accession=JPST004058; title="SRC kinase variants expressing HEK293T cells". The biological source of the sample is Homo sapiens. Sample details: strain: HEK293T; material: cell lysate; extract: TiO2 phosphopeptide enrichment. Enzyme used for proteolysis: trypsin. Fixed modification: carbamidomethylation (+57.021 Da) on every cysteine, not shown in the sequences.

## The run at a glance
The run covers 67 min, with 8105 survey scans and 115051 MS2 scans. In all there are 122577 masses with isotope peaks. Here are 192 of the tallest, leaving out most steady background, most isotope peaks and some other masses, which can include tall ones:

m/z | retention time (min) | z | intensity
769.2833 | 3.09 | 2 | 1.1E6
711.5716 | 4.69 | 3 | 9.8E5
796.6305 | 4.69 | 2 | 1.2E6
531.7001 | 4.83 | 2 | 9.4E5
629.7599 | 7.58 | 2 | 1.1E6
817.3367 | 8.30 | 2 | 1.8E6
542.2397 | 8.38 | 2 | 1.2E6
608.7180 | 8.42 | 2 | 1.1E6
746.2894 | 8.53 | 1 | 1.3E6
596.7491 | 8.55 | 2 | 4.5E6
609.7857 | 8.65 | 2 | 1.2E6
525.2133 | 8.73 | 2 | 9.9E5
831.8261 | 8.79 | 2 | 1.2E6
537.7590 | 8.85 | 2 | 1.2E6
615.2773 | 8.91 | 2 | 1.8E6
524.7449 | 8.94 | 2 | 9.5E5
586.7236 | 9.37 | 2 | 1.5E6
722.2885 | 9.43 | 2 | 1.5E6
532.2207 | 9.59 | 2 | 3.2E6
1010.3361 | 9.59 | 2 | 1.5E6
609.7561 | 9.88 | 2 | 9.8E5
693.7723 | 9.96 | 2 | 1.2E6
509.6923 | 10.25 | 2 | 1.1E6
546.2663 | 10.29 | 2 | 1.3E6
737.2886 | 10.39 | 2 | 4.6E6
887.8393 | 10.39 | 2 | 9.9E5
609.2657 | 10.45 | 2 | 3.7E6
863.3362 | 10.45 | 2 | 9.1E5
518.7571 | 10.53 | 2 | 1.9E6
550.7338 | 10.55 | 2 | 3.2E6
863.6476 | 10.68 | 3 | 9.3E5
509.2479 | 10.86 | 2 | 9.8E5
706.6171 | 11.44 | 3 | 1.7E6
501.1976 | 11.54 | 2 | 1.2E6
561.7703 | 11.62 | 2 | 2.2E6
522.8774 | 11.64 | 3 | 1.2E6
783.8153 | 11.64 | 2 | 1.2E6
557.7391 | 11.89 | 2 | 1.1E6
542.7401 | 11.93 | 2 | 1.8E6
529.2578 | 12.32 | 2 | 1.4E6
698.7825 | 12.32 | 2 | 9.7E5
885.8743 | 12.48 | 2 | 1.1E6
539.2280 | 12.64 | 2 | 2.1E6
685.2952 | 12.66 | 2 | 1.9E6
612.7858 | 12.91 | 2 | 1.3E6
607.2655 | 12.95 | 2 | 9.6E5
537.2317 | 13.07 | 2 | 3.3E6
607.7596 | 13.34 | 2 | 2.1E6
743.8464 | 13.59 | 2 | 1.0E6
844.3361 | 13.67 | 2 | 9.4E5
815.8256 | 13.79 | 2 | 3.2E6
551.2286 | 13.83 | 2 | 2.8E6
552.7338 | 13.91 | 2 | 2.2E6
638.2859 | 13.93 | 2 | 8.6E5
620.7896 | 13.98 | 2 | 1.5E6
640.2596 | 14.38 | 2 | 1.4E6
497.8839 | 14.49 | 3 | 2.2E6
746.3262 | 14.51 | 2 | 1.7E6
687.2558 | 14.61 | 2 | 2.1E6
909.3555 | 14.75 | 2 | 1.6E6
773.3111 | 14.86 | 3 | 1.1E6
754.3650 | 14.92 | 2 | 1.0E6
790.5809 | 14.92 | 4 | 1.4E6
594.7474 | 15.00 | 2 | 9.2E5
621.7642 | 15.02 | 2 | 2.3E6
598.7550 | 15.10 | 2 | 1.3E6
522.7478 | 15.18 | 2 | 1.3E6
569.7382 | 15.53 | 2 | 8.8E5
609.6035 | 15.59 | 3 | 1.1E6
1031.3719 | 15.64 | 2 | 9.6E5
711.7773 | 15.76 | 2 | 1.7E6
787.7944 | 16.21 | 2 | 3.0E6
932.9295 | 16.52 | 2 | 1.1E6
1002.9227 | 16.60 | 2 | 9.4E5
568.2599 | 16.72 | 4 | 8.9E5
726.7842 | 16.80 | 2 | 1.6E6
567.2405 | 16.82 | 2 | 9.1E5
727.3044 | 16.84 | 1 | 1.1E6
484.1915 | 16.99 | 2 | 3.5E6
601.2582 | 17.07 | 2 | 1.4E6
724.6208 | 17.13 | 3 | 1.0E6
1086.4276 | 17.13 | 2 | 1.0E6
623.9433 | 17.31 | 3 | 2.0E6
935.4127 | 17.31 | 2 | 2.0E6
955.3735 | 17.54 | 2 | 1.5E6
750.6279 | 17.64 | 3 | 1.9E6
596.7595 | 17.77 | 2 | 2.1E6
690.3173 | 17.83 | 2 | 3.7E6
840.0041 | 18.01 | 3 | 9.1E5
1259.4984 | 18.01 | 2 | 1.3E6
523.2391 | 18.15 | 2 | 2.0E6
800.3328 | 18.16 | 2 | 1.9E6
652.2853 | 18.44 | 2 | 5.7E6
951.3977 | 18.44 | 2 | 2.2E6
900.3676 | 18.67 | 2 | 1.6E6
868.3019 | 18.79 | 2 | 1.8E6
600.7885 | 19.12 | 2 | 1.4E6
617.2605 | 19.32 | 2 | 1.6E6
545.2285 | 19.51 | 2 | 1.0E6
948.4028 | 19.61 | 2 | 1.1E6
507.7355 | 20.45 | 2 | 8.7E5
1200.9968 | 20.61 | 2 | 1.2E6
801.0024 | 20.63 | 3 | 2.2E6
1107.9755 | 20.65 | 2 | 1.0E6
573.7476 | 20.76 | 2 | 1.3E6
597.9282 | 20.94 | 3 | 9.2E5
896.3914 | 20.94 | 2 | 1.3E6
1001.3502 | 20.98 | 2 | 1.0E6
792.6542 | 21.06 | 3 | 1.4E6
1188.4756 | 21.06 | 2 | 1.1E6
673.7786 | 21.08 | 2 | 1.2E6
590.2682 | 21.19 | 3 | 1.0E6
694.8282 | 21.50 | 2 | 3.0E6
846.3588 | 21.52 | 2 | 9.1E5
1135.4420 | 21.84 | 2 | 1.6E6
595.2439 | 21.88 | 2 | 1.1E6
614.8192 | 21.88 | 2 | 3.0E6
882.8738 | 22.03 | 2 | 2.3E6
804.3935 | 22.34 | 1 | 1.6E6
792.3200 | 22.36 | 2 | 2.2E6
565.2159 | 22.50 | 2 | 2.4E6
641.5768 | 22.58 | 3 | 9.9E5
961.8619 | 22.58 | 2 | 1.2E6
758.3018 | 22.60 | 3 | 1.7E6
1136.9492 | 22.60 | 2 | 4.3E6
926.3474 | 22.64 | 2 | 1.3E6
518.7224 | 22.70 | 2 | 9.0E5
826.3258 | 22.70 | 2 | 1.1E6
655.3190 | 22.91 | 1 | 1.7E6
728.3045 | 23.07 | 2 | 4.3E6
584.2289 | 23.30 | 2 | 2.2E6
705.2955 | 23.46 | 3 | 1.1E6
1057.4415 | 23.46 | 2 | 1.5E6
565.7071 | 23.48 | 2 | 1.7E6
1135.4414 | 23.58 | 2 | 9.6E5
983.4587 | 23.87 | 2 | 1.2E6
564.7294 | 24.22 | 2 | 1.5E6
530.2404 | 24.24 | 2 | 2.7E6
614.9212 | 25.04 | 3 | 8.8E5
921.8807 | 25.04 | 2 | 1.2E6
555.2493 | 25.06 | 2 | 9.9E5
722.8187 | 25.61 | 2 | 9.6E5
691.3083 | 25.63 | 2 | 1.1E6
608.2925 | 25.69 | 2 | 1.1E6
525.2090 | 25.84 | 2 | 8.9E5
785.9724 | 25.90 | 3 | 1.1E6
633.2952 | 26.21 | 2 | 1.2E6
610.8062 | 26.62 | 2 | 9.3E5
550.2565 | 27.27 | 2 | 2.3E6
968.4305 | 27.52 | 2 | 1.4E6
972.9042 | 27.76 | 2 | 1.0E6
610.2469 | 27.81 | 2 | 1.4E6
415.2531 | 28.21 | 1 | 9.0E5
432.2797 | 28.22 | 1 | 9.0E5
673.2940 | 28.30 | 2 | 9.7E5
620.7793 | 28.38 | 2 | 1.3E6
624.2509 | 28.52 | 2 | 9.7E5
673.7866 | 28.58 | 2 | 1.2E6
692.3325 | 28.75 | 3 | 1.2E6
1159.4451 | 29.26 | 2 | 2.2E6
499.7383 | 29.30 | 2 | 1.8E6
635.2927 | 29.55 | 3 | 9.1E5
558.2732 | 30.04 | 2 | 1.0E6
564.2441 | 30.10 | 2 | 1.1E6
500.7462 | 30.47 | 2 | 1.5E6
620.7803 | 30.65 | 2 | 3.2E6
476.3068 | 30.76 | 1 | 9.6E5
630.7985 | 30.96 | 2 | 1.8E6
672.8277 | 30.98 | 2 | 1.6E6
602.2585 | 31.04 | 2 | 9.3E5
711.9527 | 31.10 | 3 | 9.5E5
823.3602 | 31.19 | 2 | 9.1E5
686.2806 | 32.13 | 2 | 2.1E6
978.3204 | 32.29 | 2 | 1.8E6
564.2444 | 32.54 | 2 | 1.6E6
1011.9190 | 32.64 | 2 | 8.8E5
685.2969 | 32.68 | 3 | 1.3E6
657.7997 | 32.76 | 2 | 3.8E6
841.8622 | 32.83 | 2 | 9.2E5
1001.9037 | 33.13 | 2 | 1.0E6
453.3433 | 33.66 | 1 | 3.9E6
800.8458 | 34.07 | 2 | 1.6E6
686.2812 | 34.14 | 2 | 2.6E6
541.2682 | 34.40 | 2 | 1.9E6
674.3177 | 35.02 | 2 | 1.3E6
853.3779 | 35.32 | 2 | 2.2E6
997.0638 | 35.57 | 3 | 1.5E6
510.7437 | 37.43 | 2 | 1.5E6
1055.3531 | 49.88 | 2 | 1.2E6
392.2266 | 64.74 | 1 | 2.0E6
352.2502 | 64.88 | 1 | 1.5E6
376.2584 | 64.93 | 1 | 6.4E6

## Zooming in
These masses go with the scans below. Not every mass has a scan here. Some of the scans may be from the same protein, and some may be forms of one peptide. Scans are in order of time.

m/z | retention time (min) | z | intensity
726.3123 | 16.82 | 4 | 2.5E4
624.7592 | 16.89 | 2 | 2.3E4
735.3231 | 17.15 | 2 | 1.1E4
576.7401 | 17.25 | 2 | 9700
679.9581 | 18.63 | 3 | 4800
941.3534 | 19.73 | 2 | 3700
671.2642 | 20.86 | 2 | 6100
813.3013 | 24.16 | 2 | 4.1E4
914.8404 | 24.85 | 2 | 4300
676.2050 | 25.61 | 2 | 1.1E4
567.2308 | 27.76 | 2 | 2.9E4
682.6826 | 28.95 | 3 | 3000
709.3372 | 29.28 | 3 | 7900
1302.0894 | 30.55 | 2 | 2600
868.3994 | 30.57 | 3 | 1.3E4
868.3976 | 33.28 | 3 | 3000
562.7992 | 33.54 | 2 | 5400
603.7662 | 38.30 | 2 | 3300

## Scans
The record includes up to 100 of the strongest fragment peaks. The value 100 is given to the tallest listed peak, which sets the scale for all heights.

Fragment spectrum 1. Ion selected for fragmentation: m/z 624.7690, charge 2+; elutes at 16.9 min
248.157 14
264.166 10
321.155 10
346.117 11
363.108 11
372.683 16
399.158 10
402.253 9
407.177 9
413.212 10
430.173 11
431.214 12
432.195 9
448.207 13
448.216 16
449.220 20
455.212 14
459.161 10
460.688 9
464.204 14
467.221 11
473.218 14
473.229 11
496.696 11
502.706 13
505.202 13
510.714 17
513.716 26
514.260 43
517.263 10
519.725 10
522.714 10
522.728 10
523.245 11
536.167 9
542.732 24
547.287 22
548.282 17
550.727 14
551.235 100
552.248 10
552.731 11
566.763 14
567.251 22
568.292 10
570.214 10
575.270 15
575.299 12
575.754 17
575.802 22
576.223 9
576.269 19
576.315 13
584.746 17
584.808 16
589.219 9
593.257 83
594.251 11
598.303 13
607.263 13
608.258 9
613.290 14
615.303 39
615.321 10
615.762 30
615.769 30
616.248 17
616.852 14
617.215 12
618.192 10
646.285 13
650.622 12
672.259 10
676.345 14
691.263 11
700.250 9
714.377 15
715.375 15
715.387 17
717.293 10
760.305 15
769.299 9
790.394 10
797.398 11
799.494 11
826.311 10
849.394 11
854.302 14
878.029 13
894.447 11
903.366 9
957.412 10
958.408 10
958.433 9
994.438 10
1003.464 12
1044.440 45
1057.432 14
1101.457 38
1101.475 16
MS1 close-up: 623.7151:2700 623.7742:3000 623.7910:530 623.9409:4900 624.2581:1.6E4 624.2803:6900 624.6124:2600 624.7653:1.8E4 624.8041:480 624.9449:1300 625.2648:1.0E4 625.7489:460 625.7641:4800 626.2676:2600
Possible peptides:
* FGSY[+79.9663]VTHETK | very high, 99%
Annotation: y2 248.157 | internal VTHE 467.221 | y8-H2O++ 513.716 | y4 514.260 | y8++ 522.728 | y9++ 551.235 | y5 615.303 | precursor-H2O++ 615.762 | precursor-NH3++ 616.248 | y6 714.377 | y7 957.412 | y7 M+1 958.408 | y8 1044.440 | y9 1101.457

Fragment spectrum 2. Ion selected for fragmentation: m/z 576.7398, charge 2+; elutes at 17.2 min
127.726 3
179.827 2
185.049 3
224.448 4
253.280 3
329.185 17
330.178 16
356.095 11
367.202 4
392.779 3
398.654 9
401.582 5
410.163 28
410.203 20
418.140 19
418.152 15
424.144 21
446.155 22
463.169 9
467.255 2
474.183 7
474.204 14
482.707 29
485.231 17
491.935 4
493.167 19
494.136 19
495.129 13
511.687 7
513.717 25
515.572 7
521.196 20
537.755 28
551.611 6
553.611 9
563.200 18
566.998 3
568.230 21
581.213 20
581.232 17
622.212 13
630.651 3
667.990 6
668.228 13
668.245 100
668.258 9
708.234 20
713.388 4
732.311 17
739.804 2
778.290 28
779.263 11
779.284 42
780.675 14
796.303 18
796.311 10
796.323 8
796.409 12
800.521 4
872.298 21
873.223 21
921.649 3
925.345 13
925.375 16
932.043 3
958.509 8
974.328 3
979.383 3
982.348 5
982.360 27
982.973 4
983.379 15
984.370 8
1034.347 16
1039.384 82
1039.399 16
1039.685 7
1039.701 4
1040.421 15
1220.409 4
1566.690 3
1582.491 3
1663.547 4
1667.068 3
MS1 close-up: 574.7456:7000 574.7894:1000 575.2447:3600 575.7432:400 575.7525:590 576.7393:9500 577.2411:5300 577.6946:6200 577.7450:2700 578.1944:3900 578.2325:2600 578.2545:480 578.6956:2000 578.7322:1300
Possible peptides:
* LGGEQSYY[+79.9663]R | moderate, 75%
* LGGEQSY[+79.9663]YR | very low, 25%
Annotation (best match): y5++ 398.654 | y2 418.152 | y6++ 463.169 | b5 485.231 | y8-NH3++ 511.687 | y3-H2O 563.200 | precursor-NH3++ 568.230 | y3 581.213 | y4 668.245 | y5-H2O 778.290 | y5-NH3 779.284 | y5 796.303 | y6 925.345 | y7 982.360 | y8 1039.384

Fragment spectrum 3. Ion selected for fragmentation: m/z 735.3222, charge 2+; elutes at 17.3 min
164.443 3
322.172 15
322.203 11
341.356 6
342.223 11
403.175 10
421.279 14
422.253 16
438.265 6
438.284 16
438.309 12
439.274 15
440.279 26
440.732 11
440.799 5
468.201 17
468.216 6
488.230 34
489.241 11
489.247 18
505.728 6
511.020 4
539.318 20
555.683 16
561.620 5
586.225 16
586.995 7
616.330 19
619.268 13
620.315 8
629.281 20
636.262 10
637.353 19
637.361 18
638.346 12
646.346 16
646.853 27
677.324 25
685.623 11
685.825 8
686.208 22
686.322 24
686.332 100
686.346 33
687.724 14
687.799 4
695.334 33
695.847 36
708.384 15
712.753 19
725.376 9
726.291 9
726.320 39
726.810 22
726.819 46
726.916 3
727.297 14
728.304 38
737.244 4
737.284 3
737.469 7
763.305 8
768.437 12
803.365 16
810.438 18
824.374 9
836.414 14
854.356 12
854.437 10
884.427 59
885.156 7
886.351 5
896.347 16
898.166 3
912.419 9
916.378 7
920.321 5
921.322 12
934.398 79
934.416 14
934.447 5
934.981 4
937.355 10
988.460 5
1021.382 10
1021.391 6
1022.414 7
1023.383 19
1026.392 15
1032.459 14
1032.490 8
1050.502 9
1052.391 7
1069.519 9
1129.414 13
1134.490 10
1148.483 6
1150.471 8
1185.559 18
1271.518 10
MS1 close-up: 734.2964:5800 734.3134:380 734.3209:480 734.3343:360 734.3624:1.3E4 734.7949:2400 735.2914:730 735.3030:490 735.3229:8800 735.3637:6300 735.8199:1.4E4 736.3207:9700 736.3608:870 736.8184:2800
Possible peptides: unassigned

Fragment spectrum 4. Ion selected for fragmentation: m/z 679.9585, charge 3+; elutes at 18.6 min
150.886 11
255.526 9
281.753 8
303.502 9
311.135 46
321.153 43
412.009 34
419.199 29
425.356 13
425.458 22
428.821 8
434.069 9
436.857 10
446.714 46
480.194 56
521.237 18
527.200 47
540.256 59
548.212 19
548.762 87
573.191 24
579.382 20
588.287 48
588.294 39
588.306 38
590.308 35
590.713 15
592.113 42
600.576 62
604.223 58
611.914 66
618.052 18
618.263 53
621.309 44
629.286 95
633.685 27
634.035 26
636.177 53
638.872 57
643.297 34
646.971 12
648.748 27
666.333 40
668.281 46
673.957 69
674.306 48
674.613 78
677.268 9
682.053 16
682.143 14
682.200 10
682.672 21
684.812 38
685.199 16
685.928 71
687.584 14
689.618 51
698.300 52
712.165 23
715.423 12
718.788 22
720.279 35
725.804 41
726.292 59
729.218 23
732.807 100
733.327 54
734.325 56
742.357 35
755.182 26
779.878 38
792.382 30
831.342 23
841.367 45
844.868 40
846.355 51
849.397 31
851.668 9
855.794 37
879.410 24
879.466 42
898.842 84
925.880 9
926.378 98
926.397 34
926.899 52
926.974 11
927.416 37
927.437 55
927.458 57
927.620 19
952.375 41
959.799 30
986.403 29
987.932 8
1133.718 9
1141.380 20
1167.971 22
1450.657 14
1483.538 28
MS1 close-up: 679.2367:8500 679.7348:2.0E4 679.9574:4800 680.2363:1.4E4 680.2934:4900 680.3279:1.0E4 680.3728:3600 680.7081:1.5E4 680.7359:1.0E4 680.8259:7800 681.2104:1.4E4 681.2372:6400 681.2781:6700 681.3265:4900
Possible peptides:
* SVYSHPAHAEQY[+79.9663]PGGMAR | moderate, 65%
Annotation: b4-H2O 419.199 | y8++ 480.194 | b10++ 540.256 | y6 588.294 | precursor-H2O+++ 673.957 | b12++ 725.804 | y13++ 732.807 | b7 742.357 | b15++ 831.342 | y15++ 844.868 | b8 879.410 | y16++ 926.378

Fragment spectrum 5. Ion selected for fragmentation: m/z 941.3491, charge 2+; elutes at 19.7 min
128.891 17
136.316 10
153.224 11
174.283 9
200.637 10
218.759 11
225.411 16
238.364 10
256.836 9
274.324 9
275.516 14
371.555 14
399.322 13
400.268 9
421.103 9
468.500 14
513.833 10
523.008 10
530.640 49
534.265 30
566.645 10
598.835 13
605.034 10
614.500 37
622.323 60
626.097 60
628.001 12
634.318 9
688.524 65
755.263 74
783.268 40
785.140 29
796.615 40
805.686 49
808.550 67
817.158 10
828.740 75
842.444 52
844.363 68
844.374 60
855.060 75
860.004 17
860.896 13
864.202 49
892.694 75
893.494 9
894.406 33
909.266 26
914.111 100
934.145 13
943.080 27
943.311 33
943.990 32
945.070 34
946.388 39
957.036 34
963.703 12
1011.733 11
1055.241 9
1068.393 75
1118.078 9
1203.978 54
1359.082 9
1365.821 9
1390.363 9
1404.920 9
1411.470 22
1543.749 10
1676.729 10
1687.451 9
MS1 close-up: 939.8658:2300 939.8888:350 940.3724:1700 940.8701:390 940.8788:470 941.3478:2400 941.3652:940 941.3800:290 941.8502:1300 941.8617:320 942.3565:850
Possible peptides: unidentified

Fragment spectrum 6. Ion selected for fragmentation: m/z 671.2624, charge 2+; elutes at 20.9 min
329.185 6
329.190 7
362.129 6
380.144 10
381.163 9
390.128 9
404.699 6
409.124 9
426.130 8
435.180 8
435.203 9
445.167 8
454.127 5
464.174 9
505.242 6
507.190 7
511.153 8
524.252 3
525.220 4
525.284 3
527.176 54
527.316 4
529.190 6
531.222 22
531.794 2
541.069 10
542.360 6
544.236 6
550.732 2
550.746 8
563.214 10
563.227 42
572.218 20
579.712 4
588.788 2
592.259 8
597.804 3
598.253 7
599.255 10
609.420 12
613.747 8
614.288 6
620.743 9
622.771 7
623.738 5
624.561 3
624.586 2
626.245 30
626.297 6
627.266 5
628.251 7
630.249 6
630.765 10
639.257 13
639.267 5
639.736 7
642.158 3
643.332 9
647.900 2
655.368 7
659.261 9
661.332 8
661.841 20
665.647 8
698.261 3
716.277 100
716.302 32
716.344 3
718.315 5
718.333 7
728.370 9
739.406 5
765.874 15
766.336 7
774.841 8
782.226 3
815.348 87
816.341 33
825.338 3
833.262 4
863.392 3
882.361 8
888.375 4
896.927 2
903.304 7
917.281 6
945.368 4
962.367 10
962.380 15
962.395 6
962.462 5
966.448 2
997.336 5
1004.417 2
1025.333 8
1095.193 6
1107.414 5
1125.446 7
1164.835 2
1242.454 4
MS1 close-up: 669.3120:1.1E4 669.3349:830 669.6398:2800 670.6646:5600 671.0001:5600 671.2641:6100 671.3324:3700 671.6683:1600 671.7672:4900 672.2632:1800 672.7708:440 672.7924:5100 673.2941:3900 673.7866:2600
Possible peptides:
* TDYM[+15.9949]VGSY[+79.9663]GPR | very high, 99%
Annotation: y3 329.190 | b3-H2O 362.129 | b3 380.144 | internal DYM[+15.9949] 426.130 | b4 527.176 | y9-CH4SO++ 531.222 | y9++ 563.227 | y4 572.218 | a5 598.253 | y10++ 620.743 | b5 626.245 | precursor-CH4SO++ 639.267 | y5 659.261 | y6-H2O 698.261 | y6 716.277 | y7 815.348 | y8-NH3 945.368 | y8 962.380 | y9-H2O 1107.414 | y9 1125.446

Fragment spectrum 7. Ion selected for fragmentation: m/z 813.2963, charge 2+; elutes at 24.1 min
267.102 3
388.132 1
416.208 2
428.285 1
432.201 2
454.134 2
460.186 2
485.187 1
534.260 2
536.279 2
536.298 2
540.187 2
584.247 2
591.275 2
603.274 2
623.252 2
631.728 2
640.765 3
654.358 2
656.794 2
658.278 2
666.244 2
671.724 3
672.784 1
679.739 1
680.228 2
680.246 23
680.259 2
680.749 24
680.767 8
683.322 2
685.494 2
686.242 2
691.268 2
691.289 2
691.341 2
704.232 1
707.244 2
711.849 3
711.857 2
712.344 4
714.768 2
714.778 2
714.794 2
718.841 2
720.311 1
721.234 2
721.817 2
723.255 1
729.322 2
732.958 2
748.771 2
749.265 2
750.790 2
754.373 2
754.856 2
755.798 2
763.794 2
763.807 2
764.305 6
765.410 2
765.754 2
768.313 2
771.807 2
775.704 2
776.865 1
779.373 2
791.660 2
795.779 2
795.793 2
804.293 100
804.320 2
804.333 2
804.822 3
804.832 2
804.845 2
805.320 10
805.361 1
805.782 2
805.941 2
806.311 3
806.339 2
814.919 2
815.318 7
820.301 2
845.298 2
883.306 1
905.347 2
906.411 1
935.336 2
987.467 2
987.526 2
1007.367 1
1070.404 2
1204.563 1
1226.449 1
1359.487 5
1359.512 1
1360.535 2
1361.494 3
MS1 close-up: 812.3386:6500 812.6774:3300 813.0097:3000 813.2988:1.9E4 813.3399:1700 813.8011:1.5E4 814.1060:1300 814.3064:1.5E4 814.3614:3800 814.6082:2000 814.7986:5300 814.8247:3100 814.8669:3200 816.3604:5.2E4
Possible peptides:
* EHPNY[+79.9663]VDCY[+79.9663]LR | very high, 99%
Annotation: b4-H2O 460.186 | y8++ 631.728 | y9-NH3++ 671.724 | y9++ 680.246 | y9++ M+1 680.749 | y4 691.268 | b5 721.234 | y10++ 748.771 | precursor-H3PO4++ 764.305 | precursor-H2O++ 804.293 | b6 820.301 | y6 905.347 | b7 935.336 | y9 1359.487

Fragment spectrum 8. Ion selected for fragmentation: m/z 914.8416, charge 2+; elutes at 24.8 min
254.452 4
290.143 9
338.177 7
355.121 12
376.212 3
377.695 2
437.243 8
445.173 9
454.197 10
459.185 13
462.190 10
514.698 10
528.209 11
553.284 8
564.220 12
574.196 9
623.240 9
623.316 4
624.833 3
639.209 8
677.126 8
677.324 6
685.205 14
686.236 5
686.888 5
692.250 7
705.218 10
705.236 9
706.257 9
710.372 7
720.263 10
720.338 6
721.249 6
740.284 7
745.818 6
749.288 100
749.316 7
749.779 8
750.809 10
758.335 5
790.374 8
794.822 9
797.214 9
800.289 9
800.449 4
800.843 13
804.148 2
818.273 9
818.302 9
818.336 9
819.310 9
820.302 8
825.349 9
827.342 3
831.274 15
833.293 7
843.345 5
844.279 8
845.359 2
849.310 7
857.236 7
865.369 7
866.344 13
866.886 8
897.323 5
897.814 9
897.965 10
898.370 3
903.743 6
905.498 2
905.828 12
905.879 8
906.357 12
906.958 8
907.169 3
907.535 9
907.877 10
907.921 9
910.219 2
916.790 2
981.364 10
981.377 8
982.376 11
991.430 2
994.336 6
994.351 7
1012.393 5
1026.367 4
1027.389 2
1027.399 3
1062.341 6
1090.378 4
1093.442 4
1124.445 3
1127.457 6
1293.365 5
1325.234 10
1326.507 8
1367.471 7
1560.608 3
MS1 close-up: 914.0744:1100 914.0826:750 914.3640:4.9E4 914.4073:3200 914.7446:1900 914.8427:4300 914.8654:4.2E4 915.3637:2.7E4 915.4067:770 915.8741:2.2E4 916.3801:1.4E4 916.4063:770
Possible peptides:
* QMDESEQYLY[+79.9663]GDDR | high, 90%
Annotation: y2 290.143 | y4 462.190 | y5 705.218 | y6-H2O 800.289 | y6 818.302 | y6 M+1 819.310 | b7-NH3 831.274 | precursor-H2O++ 905.828 | y7 981.364 | y7 M+1 982.376 | b8-NH3 994.336 | b9 1124.445 | b10 1367.471

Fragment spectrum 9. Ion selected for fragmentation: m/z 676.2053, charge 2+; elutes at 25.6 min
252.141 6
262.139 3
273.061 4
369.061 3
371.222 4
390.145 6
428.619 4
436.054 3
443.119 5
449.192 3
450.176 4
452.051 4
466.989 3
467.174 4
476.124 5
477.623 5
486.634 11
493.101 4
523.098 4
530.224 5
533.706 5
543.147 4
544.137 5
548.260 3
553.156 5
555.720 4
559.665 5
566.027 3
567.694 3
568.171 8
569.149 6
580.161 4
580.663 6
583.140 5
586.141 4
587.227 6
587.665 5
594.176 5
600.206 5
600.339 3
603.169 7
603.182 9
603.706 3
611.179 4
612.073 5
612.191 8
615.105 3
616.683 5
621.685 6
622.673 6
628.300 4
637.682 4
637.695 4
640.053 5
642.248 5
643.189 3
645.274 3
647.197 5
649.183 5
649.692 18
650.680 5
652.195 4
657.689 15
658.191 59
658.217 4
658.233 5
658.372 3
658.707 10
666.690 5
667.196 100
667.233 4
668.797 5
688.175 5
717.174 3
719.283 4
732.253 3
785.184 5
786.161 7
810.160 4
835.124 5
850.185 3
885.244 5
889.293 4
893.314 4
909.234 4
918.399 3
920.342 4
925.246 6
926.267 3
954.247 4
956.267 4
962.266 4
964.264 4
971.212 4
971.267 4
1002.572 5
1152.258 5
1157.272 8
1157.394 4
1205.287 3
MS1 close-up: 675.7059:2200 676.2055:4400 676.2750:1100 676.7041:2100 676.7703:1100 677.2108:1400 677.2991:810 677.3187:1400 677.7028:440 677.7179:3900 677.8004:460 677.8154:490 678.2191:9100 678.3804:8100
Possible peptides: not identified

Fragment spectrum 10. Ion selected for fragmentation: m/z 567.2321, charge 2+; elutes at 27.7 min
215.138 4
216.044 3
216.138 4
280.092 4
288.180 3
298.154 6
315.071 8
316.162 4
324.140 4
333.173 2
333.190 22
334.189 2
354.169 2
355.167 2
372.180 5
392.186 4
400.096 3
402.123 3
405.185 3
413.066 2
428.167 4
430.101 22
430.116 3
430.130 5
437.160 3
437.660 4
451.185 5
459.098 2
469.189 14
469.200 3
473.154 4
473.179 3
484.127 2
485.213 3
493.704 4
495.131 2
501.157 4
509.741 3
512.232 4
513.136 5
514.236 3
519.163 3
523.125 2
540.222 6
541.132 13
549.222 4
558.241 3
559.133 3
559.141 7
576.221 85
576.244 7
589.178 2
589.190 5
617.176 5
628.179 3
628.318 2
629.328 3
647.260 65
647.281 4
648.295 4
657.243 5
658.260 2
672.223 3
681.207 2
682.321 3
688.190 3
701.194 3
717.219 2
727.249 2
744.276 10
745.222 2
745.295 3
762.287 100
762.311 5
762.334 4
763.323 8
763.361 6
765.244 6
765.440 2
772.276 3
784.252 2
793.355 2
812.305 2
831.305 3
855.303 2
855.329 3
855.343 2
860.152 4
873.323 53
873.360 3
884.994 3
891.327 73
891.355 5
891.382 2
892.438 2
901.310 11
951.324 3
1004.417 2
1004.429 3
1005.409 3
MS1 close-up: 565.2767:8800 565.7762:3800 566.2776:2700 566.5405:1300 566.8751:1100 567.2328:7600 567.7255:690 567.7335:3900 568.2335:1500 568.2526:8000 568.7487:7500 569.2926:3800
Possible peptides:
* ELEDAY[+79.9663]WK | very high, 99%
Annotation: a2 215.138 | Y(ph) immonium 216.044 | y2-NH3 316.162 | y2 333.190 | b3-H2O 354.169 | b3 372.180 | internal Y[+79.9663]W-CO 402.123 | internal DAY[+79.9663] 430.101 | internal Y[+79.9663]W 430.116 | y6-H2O++ 437.160 | y6-NH3++ 437.660 | b4-H2O 469.189 | y7-H2O++ 493.704 | internal AY[+79.9663]W 501.157 | b5-H2O 540.222 | b5 558.241 | internal EDAY[+79.9663] 559.141 | y3 576.221 | y4 647.260 | y5-H2O 744.276 | y5 762.287 | y6-H2O 873.323 | y6 891.327 | y7 1004.417

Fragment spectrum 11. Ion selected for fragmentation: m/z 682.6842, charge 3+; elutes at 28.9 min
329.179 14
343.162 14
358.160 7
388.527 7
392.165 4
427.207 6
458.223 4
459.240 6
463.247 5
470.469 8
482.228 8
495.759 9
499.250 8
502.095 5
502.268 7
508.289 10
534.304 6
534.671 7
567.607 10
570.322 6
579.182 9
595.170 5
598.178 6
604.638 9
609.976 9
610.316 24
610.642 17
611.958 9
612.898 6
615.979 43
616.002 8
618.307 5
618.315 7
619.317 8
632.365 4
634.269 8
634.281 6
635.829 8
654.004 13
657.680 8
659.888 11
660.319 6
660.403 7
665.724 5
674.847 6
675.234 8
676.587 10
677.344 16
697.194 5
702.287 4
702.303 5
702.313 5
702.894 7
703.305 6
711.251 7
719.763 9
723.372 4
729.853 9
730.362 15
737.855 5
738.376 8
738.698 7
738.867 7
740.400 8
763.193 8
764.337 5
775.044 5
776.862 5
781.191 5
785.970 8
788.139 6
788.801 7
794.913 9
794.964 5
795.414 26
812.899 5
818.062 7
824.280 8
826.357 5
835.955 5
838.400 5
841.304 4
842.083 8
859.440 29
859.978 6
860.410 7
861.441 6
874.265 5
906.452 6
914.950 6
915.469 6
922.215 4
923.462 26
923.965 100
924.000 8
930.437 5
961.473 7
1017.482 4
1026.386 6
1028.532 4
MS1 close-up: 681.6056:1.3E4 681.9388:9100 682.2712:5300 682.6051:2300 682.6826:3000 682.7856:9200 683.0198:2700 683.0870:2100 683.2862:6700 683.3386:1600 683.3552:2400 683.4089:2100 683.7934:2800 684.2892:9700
Possible peptides:
* SIQEIQELDKDDESLRK | high, 90%
Annotation: b3 329.179 | b4 458.223 | y8++ 495.759 | y15+++ 615.979 | y5 632.365 | y12-NH3++ 729.853 | y6-NH3 730.362 | y12++ 738.376 | y13++ 794.913 | y14++ 859.440 | y15-NH3++ 914.950 | y15++ 923.462

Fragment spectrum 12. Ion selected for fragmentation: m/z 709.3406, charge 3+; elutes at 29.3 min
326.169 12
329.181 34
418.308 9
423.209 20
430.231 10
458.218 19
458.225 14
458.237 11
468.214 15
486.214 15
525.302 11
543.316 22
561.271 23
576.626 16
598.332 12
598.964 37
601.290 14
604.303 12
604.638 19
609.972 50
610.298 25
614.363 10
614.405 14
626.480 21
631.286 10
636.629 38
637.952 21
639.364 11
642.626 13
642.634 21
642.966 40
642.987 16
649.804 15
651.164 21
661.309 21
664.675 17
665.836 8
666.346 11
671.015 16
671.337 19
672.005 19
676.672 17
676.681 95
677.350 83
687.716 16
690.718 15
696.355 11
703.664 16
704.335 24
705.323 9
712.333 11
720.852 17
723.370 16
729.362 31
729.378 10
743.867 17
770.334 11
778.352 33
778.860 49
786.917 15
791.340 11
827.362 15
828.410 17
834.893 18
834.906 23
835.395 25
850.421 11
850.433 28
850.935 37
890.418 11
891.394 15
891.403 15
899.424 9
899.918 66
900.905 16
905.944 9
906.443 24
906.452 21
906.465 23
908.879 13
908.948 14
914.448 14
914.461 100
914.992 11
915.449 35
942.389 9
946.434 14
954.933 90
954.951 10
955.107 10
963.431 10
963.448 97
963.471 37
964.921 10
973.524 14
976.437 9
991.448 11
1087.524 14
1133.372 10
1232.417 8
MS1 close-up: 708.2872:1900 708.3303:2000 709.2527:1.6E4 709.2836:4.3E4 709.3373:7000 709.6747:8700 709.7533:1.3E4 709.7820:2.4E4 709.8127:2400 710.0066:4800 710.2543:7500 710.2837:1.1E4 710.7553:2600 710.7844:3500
Against scan 11, this peptide measures about 79.97 Da heavier. The peaks in common include that scan's b3 and b4. Moved by the same mass, divided by the ion's charge: scan 11's y5 to 712.333, y12++ to 778.352, y13++ to 834.893, y14++ to 899.424, y15++ to 963.448.
Possible peptides:
* SIQEIQELDKDDES[+79.9663]LRK | very high, 99%
Annotation: b3 329.181 | a4 430.231 | b4 458.225 | y5-H3PO4 614.363 | y15+++ 642.634 | y15+++ M+1 642.966 | y10++ 649.804 | precursor-H3PO4+++ 676.681 | precursor-NH3+++ 703.664 | y11-H2O++ 705.323 | y5 712.333 | y12-H3PO4++ 729.362 | y6-H3PO4 729.378 | y12++ 778.352 | y12++ M+1 778.860 | y6 827.362 | b7 828.410 | y13++ 834.893 | y13++ M+1 835.395 | y14-H3PO4++ 850.433 | y14-H3PO4++ M+1 850.935 | y14-H2O++ 890.418 | y14++ 899.424 | y15-H3PO4++ 914.461 | y7 942.389 | y15-NH3++ 954.933 | y15++ 963.448 | y9-H3PO4 1087.524

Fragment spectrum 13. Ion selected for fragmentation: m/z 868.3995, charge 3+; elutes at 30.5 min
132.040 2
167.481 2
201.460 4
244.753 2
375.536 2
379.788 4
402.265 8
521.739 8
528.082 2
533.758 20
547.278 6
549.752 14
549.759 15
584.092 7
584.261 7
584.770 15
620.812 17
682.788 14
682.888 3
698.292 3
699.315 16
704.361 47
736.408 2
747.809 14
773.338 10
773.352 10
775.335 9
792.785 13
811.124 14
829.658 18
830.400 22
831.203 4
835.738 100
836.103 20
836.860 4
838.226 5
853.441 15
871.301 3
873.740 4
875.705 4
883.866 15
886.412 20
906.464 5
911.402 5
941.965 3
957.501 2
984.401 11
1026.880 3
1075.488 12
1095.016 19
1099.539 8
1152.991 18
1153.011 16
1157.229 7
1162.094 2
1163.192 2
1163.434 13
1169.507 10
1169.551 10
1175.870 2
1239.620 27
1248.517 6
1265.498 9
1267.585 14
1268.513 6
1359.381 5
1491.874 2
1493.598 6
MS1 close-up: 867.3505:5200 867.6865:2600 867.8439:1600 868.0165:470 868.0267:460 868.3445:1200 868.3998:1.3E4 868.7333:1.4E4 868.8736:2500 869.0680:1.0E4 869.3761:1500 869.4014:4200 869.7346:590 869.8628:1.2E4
Possible peptides:
* AVKPEPTNSSVEVS[+79.9663]PDIY[+79.9663]QQVR | high, 90%
Annotation: b11-NH3++ 547.278 | y8++ 549.752 | y9-H3PO4++ 584.261 | y10++ 682.788 | b14-H3PO4++ 704.361 | y5 773.338 | precursor-H3PO4+++ 835.738 | y14++ 883.866 | y6 886.412 | b9-H2O 906.464 | y7-NH3 984.401 | y19++ 1152.991 | b12 1239.620 | y9 1265.498 | y11 1493.598

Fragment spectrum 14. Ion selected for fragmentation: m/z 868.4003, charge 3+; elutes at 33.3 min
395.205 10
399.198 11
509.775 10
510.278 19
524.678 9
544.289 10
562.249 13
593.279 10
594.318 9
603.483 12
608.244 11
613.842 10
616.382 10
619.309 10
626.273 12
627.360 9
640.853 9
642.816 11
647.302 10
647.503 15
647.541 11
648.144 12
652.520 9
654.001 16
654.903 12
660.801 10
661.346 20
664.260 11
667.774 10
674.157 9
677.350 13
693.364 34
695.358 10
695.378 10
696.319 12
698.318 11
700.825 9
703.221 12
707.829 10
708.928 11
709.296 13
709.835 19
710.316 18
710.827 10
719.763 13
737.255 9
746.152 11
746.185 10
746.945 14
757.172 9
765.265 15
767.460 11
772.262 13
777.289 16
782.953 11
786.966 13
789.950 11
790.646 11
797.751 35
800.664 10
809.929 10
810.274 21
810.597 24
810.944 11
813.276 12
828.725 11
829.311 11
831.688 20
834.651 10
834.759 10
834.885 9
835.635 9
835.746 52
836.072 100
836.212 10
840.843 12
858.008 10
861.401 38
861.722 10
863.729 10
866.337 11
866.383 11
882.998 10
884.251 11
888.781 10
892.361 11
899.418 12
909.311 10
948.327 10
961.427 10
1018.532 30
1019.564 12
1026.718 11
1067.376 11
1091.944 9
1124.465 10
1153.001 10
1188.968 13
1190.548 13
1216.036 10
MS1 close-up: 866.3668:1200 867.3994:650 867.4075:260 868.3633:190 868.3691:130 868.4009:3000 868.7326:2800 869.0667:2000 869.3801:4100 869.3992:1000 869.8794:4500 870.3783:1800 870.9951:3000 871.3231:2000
Possible peptides:
* AVKPEPTNS[+79.9663]SVEVS[+79.9663]PDIYQQVR | low, 45%
* AVKPEPTNSS[+79.9663]VEVS[+79.9663]PDIYQQVR | very low, 30%
* AVKPEPT[+79.9663]NSSVEVS[+79.9663]PDIYQQVR | very low, 10%
Annotation (best match): y8++ 509.775 | y9-H3PO4++ 544.289 | y9++ 593.279 | y5 693.364 | y11-H2O++ 698.318 | b13-H2O++ 700.825 | b13++ 709.835 | y14-H3PO4++ 834.885 | precursor-H3PO4+++ 835.746 | y8 1018.532 | y19++ 1153.001 | b11 1190.548

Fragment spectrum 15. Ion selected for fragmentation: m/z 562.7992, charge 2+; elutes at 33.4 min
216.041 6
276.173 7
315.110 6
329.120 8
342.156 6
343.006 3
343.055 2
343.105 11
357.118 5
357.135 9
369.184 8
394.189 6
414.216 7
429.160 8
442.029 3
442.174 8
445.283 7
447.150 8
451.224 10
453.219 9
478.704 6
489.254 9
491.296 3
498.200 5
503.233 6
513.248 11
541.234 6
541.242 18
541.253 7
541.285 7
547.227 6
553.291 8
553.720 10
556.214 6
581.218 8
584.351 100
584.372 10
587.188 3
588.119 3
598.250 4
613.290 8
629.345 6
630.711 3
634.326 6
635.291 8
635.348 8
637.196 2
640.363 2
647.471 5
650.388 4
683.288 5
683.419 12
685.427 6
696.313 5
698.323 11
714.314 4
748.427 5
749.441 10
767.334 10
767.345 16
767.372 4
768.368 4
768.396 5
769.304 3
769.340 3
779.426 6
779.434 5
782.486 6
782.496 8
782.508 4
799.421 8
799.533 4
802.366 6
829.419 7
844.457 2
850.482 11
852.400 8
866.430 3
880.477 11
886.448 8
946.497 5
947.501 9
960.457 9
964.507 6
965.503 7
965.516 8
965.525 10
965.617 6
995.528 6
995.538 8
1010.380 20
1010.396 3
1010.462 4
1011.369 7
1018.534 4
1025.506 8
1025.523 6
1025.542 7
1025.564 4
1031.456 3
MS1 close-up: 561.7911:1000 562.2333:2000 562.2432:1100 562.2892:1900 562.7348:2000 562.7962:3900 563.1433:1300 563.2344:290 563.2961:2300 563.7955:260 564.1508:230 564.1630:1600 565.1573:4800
Possible peptides:
* VY[+79.9663]VVPVGGVR | high, 90%
Annotation: Y(ph) immonium 216.041 | a2 315.110 | b2 343.105 | b3 442.174 | a4 513.248 | b4 541.242 | y6 584.351 | y7 683.419 | y8 782.486 | y9 1025.523

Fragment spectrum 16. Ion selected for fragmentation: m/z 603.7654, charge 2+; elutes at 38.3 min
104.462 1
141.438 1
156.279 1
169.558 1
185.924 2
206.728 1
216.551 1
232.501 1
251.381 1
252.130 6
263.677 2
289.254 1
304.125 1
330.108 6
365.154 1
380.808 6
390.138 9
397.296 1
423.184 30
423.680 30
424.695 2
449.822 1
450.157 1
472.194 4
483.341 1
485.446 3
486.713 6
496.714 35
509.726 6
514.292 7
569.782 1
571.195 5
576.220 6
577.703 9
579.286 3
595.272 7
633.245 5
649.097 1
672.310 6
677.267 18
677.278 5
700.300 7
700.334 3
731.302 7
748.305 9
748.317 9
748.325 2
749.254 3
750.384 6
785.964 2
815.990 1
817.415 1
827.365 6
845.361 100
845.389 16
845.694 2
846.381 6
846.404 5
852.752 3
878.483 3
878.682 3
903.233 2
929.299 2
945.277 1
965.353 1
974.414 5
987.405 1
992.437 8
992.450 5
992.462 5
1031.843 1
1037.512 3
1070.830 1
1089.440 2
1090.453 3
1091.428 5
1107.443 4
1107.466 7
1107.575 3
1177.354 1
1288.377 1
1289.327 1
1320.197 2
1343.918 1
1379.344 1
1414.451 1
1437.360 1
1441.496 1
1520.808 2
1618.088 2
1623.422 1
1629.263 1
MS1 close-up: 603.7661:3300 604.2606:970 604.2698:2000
Possible peptides:
* VDFPATWY[+79.9663]K | very high, 99%
Annotation: y2 390.138 | y6++ 423.184 | y7++ 496.714 | y3 576.220 | y4 677.267 | y5 748.305 | y6-H2O 827.365 | y6 845.361 | y7-H2O 974.414 | y7 992.437 | y8-H2O 1089.440 | y8 1107.443

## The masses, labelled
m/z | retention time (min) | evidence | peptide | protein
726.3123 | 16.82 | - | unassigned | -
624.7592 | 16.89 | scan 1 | FGSY[+79.9663]VTHETK | DYNLL1 (or a close relative)
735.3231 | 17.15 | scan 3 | unassigned | -
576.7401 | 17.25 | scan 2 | LGGEQSYY[+79.9663]R (site uncertain) | FOXC1
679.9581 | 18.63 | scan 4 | SVYSHPAHAEQY[+79.9663]PGGMAR (uncertain) | FOXC1, if the peptide is right
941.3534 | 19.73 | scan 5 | unassigned | -
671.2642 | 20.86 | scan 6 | TDYM[+15.9949]VGSY[+79.9663]GPR | ARHGDIA
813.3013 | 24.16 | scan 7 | EHPNY[+79.9663]VDCY[+79.9663]LR | CTR9
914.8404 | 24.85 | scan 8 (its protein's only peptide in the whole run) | QMDESEQYLY[+79.9663]GDDR | KIFAP3 (rests on one peptide)
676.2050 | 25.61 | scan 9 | unassigned | -
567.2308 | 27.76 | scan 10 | ELEDAY[+79.9663]WK | CCDC124
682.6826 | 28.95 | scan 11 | SIQEIQELDKDDESLRK | ARHGDIA
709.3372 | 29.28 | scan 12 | SIQEIQELDKDDES[+79.9663]LRK | ARHGDIA
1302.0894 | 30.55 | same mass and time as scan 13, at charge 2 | AVKPEPTNSSVEVS[+79.9663]PDIY[+79.9663]QQVR | SATB2
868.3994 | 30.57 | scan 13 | AVKPEPTNSSVEVS[+79.9663]PDIY[+79.9663]QQVR | SATB2
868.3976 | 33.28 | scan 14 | AVKPEPTNS[+79.9663]SVEVS[+79.9663]PDIYQQVR (site uncertain) | SATB2
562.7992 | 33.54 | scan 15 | VY[+79.9663]VVPVGGVR | ACTMAP
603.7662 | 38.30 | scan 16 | VDFPATWY[+79.9663]K | OBSL1

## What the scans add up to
- Scans 6, 11 and 12: 2 peptides of Rho GDP-dissociation inhibitor 1 (ARHGDIA, P52565). These scans cover residues 34-50 and 142-152 of its 204 residues.